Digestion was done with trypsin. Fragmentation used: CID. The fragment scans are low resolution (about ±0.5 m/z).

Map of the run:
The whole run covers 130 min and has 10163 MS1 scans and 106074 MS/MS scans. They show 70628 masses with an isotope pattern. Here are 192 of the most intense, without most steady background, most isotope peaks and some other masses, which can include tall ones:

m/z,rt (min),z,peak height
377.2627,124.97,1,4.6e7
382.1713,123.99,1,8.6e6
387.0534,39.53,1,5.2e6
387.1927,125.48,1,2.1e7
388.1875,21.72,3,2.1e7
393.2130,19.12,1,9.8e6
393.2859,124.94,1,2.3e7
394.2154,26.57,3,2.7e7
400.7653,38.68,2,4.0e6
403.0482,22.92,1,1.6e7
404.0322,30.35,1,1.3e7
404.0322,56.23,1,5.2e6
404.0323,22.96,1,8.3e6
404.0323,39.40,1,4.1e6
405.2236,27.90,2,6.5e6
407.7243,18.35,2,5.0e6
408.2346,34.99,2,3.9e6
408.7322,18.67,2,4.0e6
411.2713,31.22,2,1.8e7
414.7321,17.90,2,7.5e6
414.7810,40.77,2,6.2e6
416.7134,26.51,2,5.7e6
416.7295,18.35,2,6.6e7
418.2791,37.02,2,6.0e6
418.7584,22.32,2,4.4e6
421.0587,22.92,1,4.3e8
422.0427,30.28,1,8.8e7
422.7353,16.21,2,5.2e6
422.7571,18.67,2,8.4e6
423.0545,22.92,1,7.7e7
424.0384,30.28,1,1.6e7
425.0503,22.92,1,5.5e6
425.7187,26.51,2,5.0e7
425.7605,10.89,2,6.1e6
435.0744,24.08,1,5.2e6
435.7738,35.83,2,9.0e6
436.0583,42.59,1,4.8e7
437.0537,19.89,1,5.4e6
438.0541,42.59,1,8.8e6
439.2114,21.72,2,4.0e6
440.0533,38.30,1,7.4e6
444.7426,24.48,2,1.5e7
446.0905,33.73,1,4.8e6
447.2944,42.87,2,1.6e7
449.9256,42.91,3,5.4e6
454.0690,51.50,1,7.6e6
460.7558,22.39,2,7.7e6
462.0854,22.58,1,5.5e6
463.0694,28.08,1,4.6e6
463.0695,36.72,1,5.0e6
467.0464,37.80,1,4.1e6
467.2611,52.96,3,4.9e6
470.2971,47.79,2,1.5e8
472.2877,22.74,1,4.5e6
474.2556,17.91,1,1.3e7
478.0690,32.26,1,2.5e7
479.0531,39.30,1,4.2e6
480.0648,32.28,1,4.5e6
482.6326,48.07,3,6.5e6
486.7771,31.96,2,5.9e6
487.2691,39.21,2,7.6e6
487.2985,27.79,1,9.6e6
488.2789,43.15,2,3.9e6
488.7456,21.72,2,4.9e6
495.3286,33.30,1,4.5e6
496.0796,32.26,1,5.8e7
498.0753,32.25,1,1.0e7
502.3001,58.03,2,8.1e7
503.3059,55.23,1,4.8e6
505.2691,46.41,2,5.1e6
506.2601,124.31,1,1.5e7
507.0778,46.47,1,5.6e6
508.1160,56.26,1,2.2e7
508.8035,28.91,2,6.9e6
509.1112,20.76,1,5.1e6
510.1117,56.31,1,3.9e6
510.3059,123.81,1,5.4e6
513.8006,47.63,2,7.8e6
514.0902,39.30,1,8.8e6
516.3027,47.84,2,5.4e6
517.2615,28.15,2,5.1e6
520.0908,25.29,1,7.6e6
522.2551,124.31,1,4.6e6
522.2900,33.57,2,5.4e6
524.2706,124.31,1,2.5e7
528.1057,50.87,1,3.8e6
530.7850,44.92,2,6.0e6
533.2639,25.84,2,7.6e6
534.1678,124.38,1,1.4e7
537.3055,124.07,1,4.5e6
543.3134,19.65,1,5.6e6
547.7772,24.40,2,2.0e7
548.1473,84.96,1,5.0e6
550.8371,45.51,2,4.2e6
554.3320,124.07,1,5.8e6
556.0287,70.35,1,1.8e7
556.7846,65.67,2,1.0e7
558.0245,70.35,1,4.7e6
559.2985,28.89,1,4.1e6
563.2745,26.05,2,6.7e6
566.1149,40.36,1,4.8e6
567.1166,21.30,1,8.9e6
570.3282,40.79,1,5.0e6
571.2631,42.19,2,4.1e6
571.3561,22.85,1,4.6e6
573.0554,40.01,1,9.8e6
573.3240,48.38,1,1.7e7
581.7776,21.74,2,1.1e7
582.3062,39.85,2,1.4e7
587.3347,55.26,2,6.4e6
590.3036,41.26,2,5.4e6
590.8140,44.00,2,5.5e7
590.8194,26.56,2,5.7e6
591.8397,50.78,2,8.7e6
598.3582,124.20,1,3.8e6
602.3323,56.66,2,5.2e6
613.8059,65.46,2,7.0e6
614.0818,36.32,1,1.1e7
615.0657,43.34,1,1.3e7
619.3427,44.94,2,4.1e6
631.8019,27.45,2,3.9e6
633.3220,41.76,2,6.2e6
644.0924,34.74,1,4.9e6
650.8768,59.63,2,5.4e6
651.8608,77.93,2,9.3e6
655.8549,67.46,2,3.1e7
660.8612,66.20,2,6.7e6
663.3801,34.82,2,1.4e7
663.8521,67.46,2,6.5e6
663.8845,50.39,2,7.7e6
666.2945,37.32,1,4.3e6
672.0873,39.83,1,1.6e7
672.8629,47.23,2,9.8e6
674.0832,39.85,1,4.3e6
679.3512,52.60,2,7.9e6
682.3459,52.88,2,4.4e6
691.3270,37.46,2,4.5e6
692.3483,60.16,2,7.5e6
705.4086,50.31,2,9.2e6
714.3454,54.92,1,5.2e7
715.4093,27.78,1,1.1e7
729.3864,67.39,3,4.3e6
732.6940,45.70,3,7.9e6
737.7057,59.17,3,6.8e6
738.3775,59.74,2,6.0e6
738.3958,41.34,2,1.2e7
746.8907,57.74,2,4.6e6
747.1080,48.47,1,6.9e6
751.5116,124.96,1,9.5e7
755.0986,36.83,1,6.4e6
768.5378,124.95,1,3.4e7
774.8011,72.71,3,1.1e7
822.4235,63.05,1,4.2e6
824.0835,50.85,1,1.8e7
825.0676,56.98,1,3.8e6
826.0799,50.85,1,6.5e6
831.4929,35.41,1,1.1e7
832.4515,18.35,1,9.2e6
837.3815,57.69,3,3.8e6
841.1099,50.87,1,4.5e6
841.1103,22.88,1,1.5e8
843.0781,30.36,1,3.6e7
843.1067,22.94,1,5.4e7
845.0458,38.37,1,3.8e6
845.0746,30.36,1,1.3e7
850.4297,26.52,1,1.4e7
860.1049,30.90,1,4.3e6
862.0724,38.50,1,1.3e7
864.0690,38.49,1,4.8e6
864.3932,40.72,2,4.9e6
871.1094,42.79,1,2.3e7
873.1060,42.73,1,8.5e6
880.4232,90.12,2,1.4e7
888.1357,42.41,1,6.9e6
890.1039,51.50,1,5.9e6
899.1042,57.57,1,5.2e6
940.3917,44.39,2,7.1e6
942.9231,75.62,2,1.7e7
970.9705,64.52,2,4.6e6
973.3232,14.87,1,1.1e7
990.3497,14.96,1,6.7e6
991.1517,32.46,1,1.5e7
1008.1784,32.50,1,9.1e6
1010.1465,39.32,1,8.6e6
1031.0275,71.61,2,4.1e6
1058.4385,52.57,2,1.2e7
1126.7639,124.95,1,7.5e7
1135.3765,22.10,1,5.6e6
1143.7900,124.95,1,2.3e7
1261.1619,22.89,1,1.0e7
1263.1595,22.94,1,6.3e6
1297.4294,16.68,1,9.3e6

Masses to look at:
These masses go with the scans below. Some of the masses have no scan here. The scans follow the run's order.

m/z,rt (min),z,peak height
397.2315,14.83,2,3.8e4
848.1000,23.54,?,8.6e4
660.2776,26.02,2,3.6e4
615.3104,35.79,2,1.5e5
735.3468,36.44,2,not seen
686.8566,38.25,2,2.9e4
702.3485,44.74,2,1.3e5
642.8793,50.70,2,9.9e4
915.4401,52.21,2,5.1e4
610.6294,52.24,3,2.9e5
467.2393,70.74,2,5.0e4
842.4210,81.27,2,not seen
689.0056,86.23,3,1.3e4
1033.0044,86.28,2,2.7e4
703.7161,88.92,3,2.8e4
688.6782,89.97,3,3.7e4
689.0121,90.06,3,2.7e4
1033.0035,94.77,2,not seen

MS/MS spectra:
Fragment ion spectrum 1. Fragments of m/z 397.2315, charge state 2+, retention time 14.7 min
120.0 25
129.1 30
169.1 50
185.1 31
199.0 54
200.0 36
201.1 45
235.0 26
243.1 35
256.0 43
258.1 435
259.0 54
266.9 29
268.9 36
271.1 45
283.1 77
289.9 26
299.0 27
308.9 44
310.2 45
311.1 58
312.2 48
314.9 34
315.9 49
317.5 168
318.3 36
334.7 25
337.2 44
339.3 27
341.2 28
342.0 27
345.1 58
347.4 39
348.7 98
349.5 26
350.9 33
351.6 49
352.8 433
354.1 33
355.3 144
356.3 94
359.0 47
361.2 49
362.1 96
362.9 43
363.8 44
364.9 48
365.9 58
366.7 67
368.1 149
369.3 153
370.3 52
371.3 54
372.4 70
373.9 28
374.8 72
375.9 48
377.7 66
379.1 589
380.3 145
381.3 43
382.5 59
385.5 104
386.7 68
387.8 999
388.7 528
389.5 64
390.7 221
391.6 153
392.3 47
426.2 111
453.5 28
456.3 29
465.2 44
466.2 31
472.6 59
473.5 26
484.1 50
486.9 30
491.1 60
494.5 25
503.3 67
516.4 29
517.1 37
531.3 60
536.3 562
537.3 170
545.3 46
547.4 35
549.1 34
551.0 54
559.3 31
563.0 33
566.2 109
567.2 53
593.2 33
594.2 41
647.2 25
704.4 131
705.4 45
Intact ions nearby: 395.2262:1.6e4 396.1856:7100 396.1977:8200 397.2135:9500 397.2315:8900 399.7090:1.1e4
Assignment: KAPAPAPAA, probability 0.95
Peaks accounted for: 387.8 prec-H2O²⁺; 536.3 b6; 258.1 y3; 352.8 b8²⁺; 537.3 b6 iso1; 368.1 b4; 704.4 b8; 426.2 y5; 705.4 b8 iso1; 465.2 b5

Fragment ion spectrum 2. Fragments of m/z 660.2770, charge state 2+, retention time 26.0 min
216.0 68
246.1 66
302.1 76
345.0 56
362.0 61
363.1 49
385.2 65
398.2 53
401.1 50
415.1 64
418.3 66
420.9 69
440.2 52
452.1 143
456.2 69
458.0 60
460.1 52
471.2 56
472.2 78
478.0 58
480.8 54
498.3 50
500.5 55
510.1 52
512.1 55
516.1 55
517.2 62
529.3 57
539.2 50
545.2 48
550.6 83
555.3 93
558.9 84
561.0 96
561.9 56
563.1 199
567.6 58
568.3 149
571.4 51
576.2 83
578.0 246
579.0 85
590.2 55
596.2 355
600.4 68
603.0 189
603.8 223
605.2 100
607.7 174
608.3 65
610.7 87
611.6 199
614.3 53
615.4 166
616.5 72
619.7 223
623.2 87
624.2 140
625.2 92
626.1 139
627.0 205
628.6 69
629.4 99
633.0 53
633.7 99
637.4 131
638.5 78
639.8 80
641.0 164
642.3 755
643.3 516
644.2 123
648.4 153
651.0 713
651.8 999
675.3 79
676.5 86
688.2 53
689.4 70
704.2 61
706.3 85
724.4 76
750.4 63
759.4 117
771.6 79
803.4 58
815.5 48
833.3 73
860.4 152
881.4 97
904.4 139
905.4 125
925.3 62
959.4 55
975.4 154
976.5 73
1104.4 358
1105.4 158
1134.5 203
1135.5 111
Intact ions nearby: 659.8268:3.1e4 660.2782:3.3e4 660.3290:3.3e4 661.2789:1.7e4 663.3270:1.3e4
Assignment: SQEDTYGSGYGR, probability 0.99
Peaks accounted for: 651.0 prec-H2O²⁺; 1104.4 y10; 596.2 y6; 1105.4 y10 iso1; 975.4 y9; 860.4 y8; 452.1 y4; 759.4 y7; 724.4 b6; 976.5 y9 iso1; 216.0 b2; 925.3 b9; 345.0 b3; 460.1 b4; 539.2 y5

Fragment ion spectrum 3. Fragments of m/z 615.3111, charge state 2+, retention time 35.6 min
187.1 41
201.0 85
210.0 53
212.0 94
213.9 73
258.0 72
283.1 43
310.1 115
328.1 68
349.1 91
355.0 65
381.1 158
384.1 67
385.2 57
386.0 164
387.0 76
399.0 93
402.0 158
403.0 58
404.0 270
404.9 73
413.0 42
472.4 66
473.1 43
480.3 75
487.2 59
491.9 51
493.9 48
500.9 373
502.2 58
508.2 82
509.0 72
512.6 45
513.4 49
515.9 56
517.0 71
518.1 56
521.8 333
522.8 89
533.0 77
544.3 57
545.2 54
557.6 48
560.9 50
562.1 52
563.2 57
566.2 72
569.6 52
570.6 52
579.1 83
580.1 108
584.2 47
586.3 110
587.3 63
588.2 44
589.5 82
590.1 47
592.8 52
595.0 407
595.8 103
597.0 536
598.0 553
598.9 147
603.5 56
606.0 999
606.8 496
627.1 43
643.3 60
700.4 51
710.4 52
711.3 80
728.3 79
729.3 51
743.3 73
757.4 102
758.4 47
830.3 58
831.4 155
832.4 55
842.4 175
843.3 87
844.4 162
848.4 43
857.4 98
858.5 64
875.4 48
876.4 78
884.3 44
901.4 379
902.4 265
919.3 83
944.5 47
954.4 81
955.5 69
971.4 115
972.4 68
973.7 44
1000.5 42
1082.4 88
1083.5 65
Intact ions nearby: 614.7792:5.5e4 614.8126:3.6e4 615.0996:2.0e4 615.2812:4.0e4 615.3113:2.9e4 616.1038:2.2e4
Assignment: DLVGSGNPVDQK picked at isotope +1, probability 0.99
Peaks accounted for: 606.0 prec-H2O²⁺; 901.4 y9; 500.9 y10²⁺; 902.4 y9 iso1; 844.4 y8; 310.1 b3-H2O; 586.3 y5; 757.4 y7; 1082.4 b11; 201.0 a2; 954.4 b10; 328.1 b3; 1083.5 b11 iso1; 643.3 b7; 700.4 y6; 758.4 y7 iso1; 1000.5 y10

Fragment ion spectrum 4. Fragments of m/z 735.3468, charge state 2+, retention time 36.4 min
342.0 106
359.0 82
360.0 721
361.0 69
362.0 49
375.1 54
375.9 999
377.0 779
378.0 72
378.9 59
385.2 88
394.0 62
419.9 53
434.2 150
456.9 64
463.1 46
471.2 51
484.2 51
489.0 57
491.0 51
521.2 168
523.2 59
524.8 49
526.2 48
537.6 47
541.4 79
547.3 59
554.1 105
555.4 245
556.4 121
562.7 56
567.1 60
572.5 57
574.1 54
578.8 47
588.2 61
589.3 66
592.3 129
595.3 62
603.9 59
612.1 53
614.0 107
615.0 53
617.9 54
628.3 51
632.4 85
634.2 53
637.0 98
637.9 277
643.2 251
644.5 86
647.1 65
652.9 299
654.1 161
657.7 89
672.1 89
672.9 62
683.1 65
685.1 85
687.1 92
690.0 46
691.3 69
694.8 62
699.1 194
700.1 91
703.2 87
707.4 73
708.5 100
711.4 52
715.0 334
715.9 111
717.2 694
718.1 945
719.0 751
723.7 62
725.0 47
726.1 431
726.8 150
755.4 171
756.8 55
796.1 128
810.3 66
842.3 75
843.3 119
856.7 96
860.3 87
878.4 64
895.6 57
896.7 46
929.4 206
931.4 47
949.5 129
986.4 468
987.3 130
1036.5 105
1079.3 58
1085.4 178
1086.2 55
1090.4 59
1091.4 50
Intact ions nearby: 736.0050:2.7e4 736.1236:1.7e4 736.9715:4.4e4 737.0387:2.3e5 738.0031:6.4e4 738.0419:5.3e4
Assignment: AALEVGSSYASGDSR, probability 0.99
Peaks accounted for: 986.4 y10; 726.1 prec-H2O²⁺; 929.4 y9; 1085.4 y11; 755.4 y7; 521.2 y5; 434.2 y4; 987.3 y10 iso1; 949.5 b10; 592.3 y6; 1036.5 b11; 385.2 b4; 860.3 b9-H2O; 541.4 b6; 842.3 y8; 878.4 b9; 523.2 b6-H2O; 1086.2 y11 iso1; 628.3 b7; 484.2 b5; 931.4 b10-H2O

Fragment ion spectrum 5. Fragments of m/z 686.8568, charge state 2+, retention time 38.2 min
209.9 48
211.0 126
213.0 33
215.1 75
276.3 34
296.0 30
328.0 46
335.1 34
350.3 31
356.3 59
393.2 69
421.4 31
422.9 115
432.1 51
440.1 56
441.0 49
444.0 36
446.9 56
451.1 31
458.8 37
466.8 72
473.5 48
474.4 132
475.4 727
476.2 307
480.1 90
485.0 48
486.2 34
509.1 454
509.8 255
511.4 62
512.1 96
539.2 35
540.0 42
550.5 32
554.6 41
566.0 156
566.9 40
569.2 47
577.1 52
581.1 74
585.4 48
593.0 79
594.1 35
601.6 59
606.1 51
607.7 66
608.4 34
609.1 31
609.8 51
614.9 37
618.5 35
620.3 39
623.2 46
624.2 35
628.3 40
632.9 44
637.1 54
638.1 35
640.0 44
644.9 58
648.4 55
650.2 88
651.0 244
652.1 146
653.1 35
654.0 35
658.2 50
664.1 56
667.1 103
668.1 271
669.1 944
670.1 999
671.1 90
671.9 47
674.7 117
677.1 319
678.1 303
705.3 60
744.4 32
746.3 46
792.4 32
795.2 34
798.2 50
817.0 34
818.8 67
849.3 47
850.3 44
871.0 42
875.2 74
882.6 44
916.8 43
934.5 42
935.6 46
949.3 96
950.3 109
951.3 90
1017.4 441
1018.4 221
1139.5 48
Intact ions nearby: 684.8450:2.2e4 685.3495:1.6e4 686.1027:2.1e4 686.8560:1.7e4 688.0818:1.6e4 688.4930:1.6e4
Assignment: EILPAGSVDNTTR, probability 0.99
Peaks accounted for: 509.1 y10²⁺; 1017.4 y10; 668.1 b7; 1018.4 y10 iso1; 566.0 y11²⁺; 215.1 a2; 705.3 y6; 356.3 b3; 882.6 b9; 276.3 y2; 792.4 y7

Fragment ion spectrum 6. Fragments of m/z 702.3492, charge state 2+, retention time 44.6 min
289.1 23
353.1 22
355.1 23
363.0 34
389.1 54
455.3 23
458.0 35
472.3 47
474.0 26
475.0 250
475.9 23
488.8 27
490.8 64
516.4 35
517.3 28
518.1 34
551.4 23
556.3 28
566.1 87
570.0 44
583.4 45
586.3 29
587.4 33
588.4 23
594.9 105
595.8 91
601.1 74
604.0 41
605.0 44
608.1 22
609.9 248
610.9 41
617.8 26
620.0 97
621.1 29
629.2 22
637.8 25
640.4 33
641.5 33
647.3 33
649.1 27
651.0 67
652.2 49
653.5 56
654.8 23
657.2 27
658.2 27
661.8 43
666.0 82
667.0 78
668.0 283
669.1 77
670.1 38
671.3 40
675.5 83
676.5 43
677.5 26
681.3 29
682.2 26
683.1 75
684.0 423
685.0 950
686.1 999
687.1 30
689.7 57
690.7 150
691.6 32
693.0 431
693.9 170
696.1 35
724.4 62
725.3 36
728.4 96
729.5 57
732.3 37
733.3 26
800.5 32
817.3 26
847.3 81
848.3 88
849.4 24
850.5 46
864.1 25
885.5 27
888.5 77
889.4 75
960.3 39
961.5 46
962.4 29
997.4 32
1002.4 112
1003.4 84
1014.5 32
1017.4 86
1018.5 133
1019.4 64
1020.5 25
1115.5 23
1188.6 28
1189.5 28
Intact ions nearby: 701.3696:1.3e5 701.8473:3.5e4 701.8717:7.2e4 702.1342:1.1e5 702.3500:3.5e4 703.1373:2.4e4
Assignment: VDSVNC[Carbamidomethyl]PLELEK picked at isotope +1, probability 0.85
Peaks accounted for: 693.0 prec-H2O²⁺; 1002.4 y8; 594.9 y10²⁺; 728.4 y6; 1003.4 y8 iso1; 675.5 b6; 888.5 y7; 729.5 y6 iso1; 389.1 y3; 676.5 b6 iso1; 1014.5 b9; 997.4 b9-NH3; 1188.6 y10; 885.5 b8

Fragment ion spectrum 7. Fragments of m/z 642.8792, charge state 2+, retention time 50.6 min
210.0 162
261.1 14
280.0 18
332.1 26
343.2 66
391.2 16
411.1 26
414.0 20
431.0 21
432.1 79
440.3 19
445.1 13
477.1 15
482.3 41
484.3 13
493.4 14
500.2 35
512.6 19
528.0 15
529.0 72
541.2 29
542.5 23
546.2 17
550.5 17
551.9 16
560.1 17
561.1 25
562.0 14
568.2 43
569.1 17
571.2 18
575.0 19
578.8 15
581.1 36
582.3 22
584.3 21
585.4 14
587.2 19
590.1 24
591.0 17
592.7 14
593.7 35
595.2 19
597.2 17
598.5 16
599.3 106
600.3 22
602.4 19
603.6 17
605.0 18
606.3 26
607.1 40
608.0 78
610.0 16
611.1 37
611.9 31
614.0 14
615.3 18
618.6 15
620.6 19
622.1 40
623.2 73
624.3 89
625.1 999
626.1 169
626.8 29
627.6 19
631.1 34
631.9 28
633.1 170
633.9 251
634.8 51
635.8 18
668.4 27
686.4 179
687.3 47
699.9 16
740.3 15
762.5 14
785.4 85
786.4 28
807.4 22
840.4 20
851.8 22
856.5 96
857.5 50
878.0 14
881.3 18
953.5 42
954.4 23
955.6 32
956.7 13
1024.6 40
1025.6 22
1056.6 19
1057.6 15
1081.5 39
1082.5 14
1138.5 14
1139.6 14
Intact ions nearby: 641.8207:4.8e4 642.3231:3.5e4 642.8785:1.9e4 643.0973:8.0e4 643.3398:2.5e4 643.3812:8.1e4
Assignment: VETVAVSPTILR, probability 0.99
Peaks accounted for: 633.9 prec-H2O²⁺; 686.4 y6 or b7; 599.3 y5 or b6; 856.5 y8; 785.4 y7; 857.5 y8 iso1; 482.3 b5-H2O; 500.2 b5; 955.6 y9; 786.4 y7 iso1; 411.1 b4-H2O; 956.7 y9 iso1

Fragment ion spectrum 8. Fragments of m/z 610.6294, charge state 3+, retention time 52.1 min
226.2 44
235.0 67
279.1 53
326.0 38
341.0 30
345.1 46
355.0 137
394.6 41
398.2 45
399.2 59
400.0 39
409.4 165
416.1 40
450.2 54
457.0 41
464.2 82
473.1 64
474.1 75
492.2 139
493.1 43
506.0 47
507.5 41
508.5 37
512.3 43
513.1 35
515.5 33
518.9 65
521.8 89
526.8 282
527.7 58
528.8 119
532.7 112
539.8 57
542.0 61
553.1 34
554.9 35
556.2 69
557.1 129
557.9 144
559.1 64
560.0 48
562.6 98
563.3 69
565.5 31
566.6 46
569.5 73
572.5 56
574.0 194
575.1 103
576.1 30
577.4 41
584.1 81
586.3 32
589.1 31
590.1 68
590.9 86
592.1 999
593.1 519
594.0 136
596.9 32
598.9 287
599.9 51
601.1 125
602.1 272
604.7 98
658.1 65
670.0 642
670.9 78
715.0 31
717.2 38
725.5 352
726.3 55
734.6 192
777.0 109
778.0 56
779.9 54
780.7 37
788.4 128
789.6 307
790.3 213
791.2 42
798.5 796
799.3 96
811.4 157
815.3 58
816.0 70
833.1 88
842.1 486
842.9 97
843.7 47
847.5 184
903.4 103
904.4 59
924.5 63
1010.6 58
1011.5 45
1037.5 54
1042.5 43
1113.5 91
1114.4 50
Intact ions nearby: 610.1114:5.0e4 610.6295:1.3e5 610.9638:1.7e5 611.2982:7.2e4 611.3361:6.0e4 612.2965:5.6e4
Assignment: FSQEPKPIDWEYYK, probability 0.99
Peaks accounted for: 798.5 y12²⁺; 670.0 y10²⁺; 842.1 y13²⁺; 725.5 y11-H2O²⁺; 789.6 y12-H2O²⁺; 602.1 y4; 734.6 y11²⁺; 492.2 b4; 557.1 y8²⁺; 788.4 y5; 532.7 y12³⁺; 903.4 y6; 604.7 prec-H2O³⁺; 1113.5 y8; 521.8 b9²⁺; 464.2 b8²⁺ or a4; 235.0 b2; 473.1 y3; 904.4 y6 iso1; 1114.4 y8 iso1; 1042.5 b9; 493.1 b4 iso1; 717.2 b6; 589.1 b5

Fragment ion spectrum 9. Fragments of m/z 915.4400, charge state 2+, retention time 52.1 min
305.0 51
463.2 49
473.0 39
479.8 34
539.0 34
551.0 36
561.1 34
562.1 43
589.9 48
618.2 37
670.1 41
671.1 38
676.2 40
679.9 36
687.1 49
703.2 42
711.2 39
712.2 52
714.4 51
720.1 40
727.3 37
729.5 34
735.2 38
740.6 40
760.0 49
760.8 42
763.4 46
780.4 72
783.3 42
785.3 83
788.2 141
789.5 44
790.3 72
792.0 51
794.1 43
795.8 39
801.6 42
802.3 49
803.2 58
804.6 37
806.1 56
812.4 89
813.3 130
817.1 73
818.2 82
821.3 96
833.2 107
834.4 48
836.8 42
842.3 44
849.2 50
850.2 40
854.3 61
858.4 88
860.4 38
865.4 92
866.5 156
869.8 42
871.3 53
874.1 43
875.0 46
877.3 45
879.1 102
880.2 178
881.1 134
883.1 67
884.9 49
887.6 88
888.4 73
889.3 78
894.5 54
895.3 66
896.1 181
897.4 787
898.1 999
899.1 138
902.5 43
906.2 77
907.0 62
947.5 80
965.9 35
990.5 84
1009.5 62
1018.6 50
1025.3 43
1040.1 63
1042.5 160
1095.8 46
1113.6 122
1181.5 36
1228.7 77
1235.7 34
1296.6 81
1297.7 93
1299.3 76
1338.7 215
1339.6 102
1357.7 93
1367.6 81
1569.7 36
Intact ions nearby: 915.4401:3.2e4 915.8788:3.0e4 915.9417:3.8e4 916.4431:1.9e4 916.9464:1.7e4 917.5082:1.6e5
The same neutral mass as scan 8, in a different charge state and at about the same time. The peaks in common include scan 8's b9, y5 and y8.
Assignment: FSQEPKPIDWEYYK, probability 0.90
Peaks accounted for: 1338.7 y10; 1042.5 b9; 788.2 y5; 1113.6 y8; 1357.7 b11; 1228.7 b10

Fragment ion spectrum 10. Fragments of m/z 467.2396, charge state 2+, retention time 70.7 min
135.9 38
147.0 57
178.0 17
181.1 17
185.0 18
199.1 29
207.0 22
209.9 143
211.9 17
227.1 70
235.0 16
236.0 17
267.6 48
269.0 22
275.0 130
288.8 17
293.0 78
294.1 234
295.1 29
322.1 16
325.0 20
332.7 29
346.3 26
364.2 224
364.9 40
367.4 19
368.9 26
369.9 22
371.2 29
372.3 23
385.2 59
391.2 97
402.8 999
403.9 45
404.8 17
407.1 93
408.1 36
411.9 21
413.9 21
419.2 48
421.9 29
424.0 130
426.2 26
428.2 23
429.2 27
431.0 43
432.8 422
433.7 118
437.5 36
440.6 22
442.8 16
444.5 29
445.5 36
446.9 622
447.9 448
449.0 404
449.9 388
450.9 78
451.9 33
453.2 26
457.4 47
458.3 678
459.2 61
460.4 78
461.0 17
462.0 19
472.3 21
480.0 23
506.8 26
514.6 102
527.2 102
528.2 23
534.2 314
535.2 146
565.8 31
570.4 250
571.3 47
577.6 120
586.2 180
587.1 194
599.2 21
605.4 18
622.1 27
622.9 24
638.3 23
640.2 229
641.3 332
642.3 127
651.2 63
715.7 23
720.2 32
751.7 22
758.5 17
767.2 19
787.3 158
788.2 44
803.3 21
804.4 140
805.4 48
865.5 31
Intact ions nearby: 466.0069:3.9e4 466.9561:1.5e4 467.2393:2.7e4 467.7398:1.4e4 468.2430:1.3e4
Assignment: [Acetyl]-SYAYLFK, probability 0.80
Peaks accounted for: 402.8 y6²⁺; 458.3 prec-H2O²⁺; 641.3 y5; 570.4 y4; 294.1 y2; 640.2 b5; 364.2 b3; 787.3 b6; 804.4 y6; 275.0 b2-H2O; 642.3 y5 iso1; 527.2 b4; 407.1 y3; 293.0 b2; 147.0 y1; 805.4 y6 iso1; 571.3 y4 iso1; 788.2 b6 iso1; 408.1 y3 iso1; 528.2 b4 iso1

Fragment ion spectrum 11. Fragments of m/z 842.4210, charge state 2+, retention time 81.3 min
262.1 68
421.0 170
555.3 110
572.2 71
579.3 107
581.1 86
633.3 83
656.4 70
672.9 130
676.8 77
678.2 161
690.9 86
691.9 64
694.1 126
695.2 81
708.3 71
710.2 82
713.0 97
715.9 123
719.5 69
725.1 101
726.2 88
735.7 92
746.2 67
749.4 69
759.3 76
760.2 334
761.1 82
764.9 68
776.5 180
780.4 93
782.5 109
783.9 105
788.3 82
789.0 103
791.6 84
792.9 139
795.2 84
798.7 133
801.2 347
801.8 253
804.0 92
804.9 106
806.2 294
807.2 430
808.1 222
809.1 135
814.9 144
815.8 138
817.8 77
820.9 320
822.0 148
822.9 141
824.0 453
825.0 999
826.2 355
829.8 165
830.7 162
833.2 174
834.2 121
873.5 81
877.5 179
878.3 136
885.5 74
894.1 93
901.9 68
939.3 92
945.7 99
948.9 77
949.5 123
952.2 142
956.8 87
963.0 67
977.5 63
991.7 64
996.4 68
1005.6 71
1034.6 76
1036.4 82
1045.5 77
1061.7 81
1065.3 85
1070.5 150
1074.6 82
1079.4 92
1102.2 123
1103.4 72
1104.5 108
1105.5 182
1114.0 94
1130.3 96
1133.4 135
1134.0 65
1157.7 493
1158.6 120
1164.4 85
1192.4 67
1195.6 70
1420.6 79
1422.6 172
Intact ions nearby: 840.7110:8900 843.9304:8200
Assignment: [Gln->pyro-Glu]-QPDQELLAQVSMVSR, probability 0.90
Peaks accounted for: 807.2 b7; 806.2 y7; 808.1 b7 iso1; 1105.5 b10; 877.5 y8; 833.2 prec-H2O²⁺; 1422.6 b13; 678.2 y6; 694.1 b6; 579.3 y5; 581.1 b5; 788.3 y7-H2O; 1103.4 y10; 262.1 y2; 1192.4 b11

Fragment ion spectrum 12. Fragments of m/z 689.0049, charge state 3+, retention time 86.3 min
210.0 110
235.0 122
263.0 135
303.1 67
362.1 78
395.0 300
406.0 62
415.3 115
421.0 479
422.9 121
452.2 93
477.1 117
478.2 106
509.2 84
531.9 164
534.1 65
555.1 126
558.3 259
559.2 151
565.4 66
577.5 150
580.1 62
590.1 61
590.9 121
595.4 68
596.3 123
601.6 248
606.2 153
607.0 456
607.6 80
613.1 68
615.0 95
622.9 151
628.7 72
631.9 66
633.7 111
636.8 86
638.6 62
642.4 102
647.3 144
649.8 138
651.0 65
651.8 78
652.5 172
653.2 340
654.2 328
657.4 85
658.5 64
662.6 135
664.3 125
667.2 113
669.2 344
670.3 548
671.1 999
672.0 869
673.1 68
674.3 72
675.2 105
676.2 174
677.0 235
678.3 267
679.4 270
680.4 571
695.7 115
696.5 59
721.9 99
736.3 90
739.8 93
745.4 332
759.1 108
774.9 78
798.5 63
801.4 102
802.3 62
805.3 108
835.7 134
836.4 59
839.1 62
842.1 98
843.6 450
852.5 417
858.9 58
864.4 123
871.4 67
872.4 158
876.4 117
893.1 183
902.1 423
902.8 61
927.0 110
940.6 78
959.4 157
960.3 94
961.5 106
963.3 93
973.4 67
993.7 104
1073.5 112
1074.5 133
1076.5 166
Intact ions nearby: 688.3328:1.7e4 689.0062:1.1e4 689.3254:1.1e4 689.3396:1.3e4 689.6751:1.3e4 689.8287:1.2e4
Assignment: DFVN[Deamidated]GAIGAFVSGATVYGYR, probability 0.95
Peaks accounted for: 902.1 y18²⁺; 852.5 y17²⁺; 745.4 b16-H2O²⁺; 395.0 y3; 558.3 y4; 263.0 b2; 864.4 b18²⁺; 235.0 a2; 477.1 b4; 657.4 y5; 362.1 b3; 674.3 y13²⁺; 973.4 y9; 534.1 b5

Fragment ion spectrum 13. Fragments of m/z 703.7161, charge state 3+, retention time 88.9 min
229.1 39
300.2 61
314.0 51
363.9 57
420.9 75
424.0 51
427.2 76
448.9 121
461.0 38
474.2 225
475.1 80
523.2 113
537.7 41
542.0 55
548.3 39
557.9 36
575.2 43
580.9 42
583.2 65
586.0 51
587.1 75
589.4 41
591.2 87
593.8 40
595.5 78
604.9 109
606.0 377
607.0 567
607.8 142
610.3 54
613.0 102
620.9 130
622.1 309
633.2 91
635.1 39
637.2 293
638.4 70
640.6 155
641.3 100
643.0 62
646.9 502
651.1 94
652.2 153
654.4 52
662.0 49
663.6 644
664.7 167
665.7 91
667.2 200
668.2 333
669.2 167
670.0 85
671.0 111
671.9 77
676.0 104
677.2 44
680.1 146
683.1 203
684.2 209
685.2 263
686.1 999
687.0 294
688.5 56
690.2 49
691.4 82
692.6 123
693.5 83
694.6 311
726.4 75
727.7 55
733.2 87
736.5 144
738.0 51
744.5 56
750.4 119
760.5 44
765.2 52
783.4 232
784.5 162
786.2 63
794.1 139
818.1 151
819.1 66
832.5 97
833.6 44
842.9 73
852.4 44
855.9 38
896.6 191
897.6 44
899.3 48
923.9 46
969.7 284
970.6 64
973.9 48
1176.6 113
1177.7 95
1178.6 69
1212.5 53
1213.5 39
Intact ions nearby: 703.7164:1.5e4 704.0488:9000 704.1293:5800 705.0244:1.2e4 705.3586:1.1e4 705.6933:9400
Assignment: GLPGVVFILPDSYLYPETK picked at isotope +1, probability 0.99
Peaks accounted for: 663.6 y11²⁺; 607.0 y10²⁺; 637.2 y5; 969.7 y17²⁺; 783.4 b8; 474.2 y4; 896.6 b9; 818.1 b15²⁺; 680.1 b13²⁺; 736.5 b14²⁺; 448.9 b9²⁺; 750.4 y6; 523.2 b6; 671.0 b13-H2O²⁺; 475.1 y4 iso1; 842.9 y14²⁺; 638.4 y5 iso1; 1212.5 y10; 897.6 b9 iso1; 1213.5 y10 iso1

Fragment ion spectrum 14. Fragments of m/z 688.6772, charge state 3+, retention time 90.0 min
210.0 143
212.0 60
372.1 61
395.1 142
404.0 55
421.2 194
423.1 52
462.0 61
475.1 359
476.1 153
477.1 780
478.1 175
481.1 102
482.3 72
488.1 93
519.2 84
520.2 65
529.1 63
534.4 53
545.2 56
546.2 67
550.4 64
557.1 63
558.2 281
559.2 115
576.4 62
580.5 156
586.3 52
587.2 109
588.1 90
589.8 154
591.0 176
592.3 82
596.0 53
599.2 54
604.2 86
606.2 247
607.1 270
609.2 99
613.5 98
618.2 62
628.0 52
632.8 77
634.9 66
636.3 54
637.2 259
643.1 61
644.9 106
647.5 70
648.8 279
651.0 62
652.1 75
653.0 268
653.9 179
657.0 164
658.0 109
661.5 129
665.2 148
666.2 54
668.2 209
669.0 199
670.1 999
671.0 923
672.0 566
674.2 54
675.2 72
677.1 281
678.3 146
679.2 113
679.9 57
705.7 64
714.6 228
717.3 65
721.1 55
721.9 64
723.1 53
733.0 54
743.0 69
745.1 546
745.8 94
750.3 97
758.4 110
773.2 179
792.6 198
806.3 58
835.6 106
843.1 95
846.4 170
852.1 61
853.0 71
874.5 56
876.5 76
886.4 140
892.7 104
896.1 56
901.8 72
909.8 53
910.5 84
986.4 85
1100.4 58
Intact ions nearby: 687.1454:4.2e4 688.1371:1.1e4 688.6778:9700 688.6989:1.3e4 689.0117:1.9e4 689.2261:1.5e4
Relative to scan 12, the neutral mass is about 0.98 Da lighter. Shared peaks include that scan's y3, y4 and y17²⁺.
Assignment: DFVNGAIGAFVSGATVYGYR, probability 0.90
Peaks accounted for: 745.1 b16-H2O²⁺; 558.2 y4; 589.8 b12²⁺; 395.1 y3; 886.4 y8; 559.2 y4 iso1; 758.4 y6; 587.2 b6-NH3; 835.6 b17²⁺; 644.9 b14-H2O²⁺; 604.2 b6; 717.3 b7; 852.1 y17²⁺; 586.3 b6-H2O

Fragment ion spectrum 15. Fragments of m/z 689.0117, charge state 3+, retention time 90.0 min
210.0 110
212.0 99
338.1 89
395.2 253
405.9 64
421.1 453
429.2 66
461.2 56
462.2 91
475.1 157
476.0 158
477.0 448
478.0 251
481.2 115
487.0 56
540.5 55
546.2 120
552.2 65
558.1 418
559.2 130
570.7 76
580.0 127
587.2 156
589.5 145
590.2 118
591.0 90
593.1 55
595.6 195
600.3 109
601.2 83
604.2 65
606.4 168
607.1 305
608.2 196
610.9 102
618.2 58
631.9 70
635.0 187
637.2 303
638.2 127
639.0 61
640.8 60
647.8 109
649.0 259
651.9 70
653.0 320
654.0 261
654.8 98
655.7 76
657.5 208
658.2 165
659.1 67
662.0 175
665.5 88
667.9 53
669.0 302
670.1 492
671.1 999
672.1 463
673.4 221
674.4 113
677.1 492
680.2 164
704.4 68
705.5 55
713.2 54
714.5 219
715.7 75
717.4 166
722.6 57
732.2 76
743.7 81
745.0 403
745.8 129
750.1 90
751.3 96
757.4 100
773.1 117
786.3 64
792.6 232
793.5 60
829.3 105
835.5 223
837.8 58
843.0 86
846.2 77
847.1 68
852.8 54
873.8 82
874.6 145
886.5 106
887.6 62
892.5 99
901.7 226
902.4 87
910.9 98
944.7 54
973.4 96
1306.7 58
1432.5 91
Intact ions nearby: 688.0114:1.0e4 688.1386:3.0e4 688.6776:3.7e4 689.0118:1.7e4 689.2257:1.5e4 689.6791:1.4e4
Assignment: DFVNGAIGAFVSGATVYGYR picked at isotope +1, probability 0.99
Peaks accounted for: 558.1 y4; 745.0 b16-H2O²⁺; 395.2 y3; 901.7 y18²⁺; 835.5 b17²⁺; 657.5 y5; 717.4 b7; 559.2 y4 iso1; 546.2 b11²⁺; 590.2 b12²⁺; 886.5 y8; 829.3 y7; 757.4 b8-NH3 or y15-H2O²⁺; 973.4 y9; 338.1 y2; 704.4 b15²⁺; 604.2 b6; 887.6 y8 iso1; 1306.7 b14

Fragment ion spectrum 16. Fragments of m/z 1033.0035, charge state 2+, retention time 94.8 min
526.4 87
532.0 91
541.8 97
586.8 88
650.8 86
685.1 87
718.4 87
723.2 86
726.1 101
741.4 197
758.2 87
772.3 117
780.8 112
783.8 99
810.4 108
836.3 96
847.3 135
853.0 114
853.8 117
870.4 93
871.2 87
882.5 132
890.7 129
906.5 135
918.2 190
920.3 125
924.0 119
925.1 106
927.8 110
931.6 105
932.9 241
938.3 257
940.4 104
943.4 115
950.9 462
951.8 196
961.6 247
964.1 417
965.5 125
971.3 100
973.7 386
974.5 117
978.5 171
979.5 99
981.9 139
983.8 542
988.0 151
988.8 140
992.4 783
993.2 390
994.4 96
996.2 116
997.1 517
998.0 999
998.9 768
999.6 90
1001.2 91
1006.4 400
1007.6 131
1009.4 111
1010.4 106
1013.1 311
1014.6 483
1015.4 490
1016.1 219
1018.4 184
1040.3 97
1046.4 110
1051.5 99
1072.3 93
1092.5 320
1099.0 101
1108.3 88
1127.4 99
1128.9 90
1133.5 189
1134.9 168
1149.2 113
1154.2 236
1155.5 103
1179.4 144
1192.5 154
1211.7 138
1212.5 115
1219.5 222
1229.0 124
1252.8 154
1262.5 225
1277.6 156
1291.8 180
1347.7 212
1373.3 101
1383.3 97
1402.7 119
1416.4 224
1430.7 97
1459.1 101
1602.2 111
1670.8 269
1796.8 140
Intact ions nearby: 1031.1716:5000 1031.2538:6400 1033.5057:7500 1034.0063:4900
Assignment: unidentified

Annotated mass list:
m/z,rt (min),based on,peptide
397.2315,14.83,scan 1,KAPAPAPAA
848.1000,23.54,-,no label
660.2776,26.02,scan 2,SQEDTYGSGYGR
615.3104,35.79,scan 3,DLVGSGNPVDQK picked at isotope +1
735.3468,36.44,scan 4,AALEVGSSYASGDSR
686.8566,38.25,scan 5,EILPAGSVDNTTR
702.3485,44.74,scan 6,VDSVNC[Carbamidomethyl]PLELEK picked at isotope +1
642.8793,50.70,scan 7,VETVAVSPTILR
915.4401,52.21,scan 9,FSQEPKPIDWEYYK
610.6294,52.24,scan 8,FSQEPKPIDWEYYK
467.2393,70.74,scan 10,[Acetyl]-SYAYLFK (uncertain)
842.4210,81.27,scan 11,[Gln->pyro-Glu]-QPDQELLAQVSMVSR
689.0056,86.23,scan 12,DFVN[Deamidated]GAIGAFVSGATVYGYR
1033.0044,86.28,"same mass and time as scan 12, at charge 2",DFVN[Deamidated]GAIGAFVSGATVYGYR
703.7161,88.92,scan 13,GLPGVVFILPDSYLYPETK picked at isotope +1
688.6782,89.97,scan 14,DFVNGAIGAFVSGATVYGYR
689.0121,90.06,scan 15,DFVNGAIGAFVSGATVYGYR picked at isotope +1
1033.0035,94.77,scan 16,no label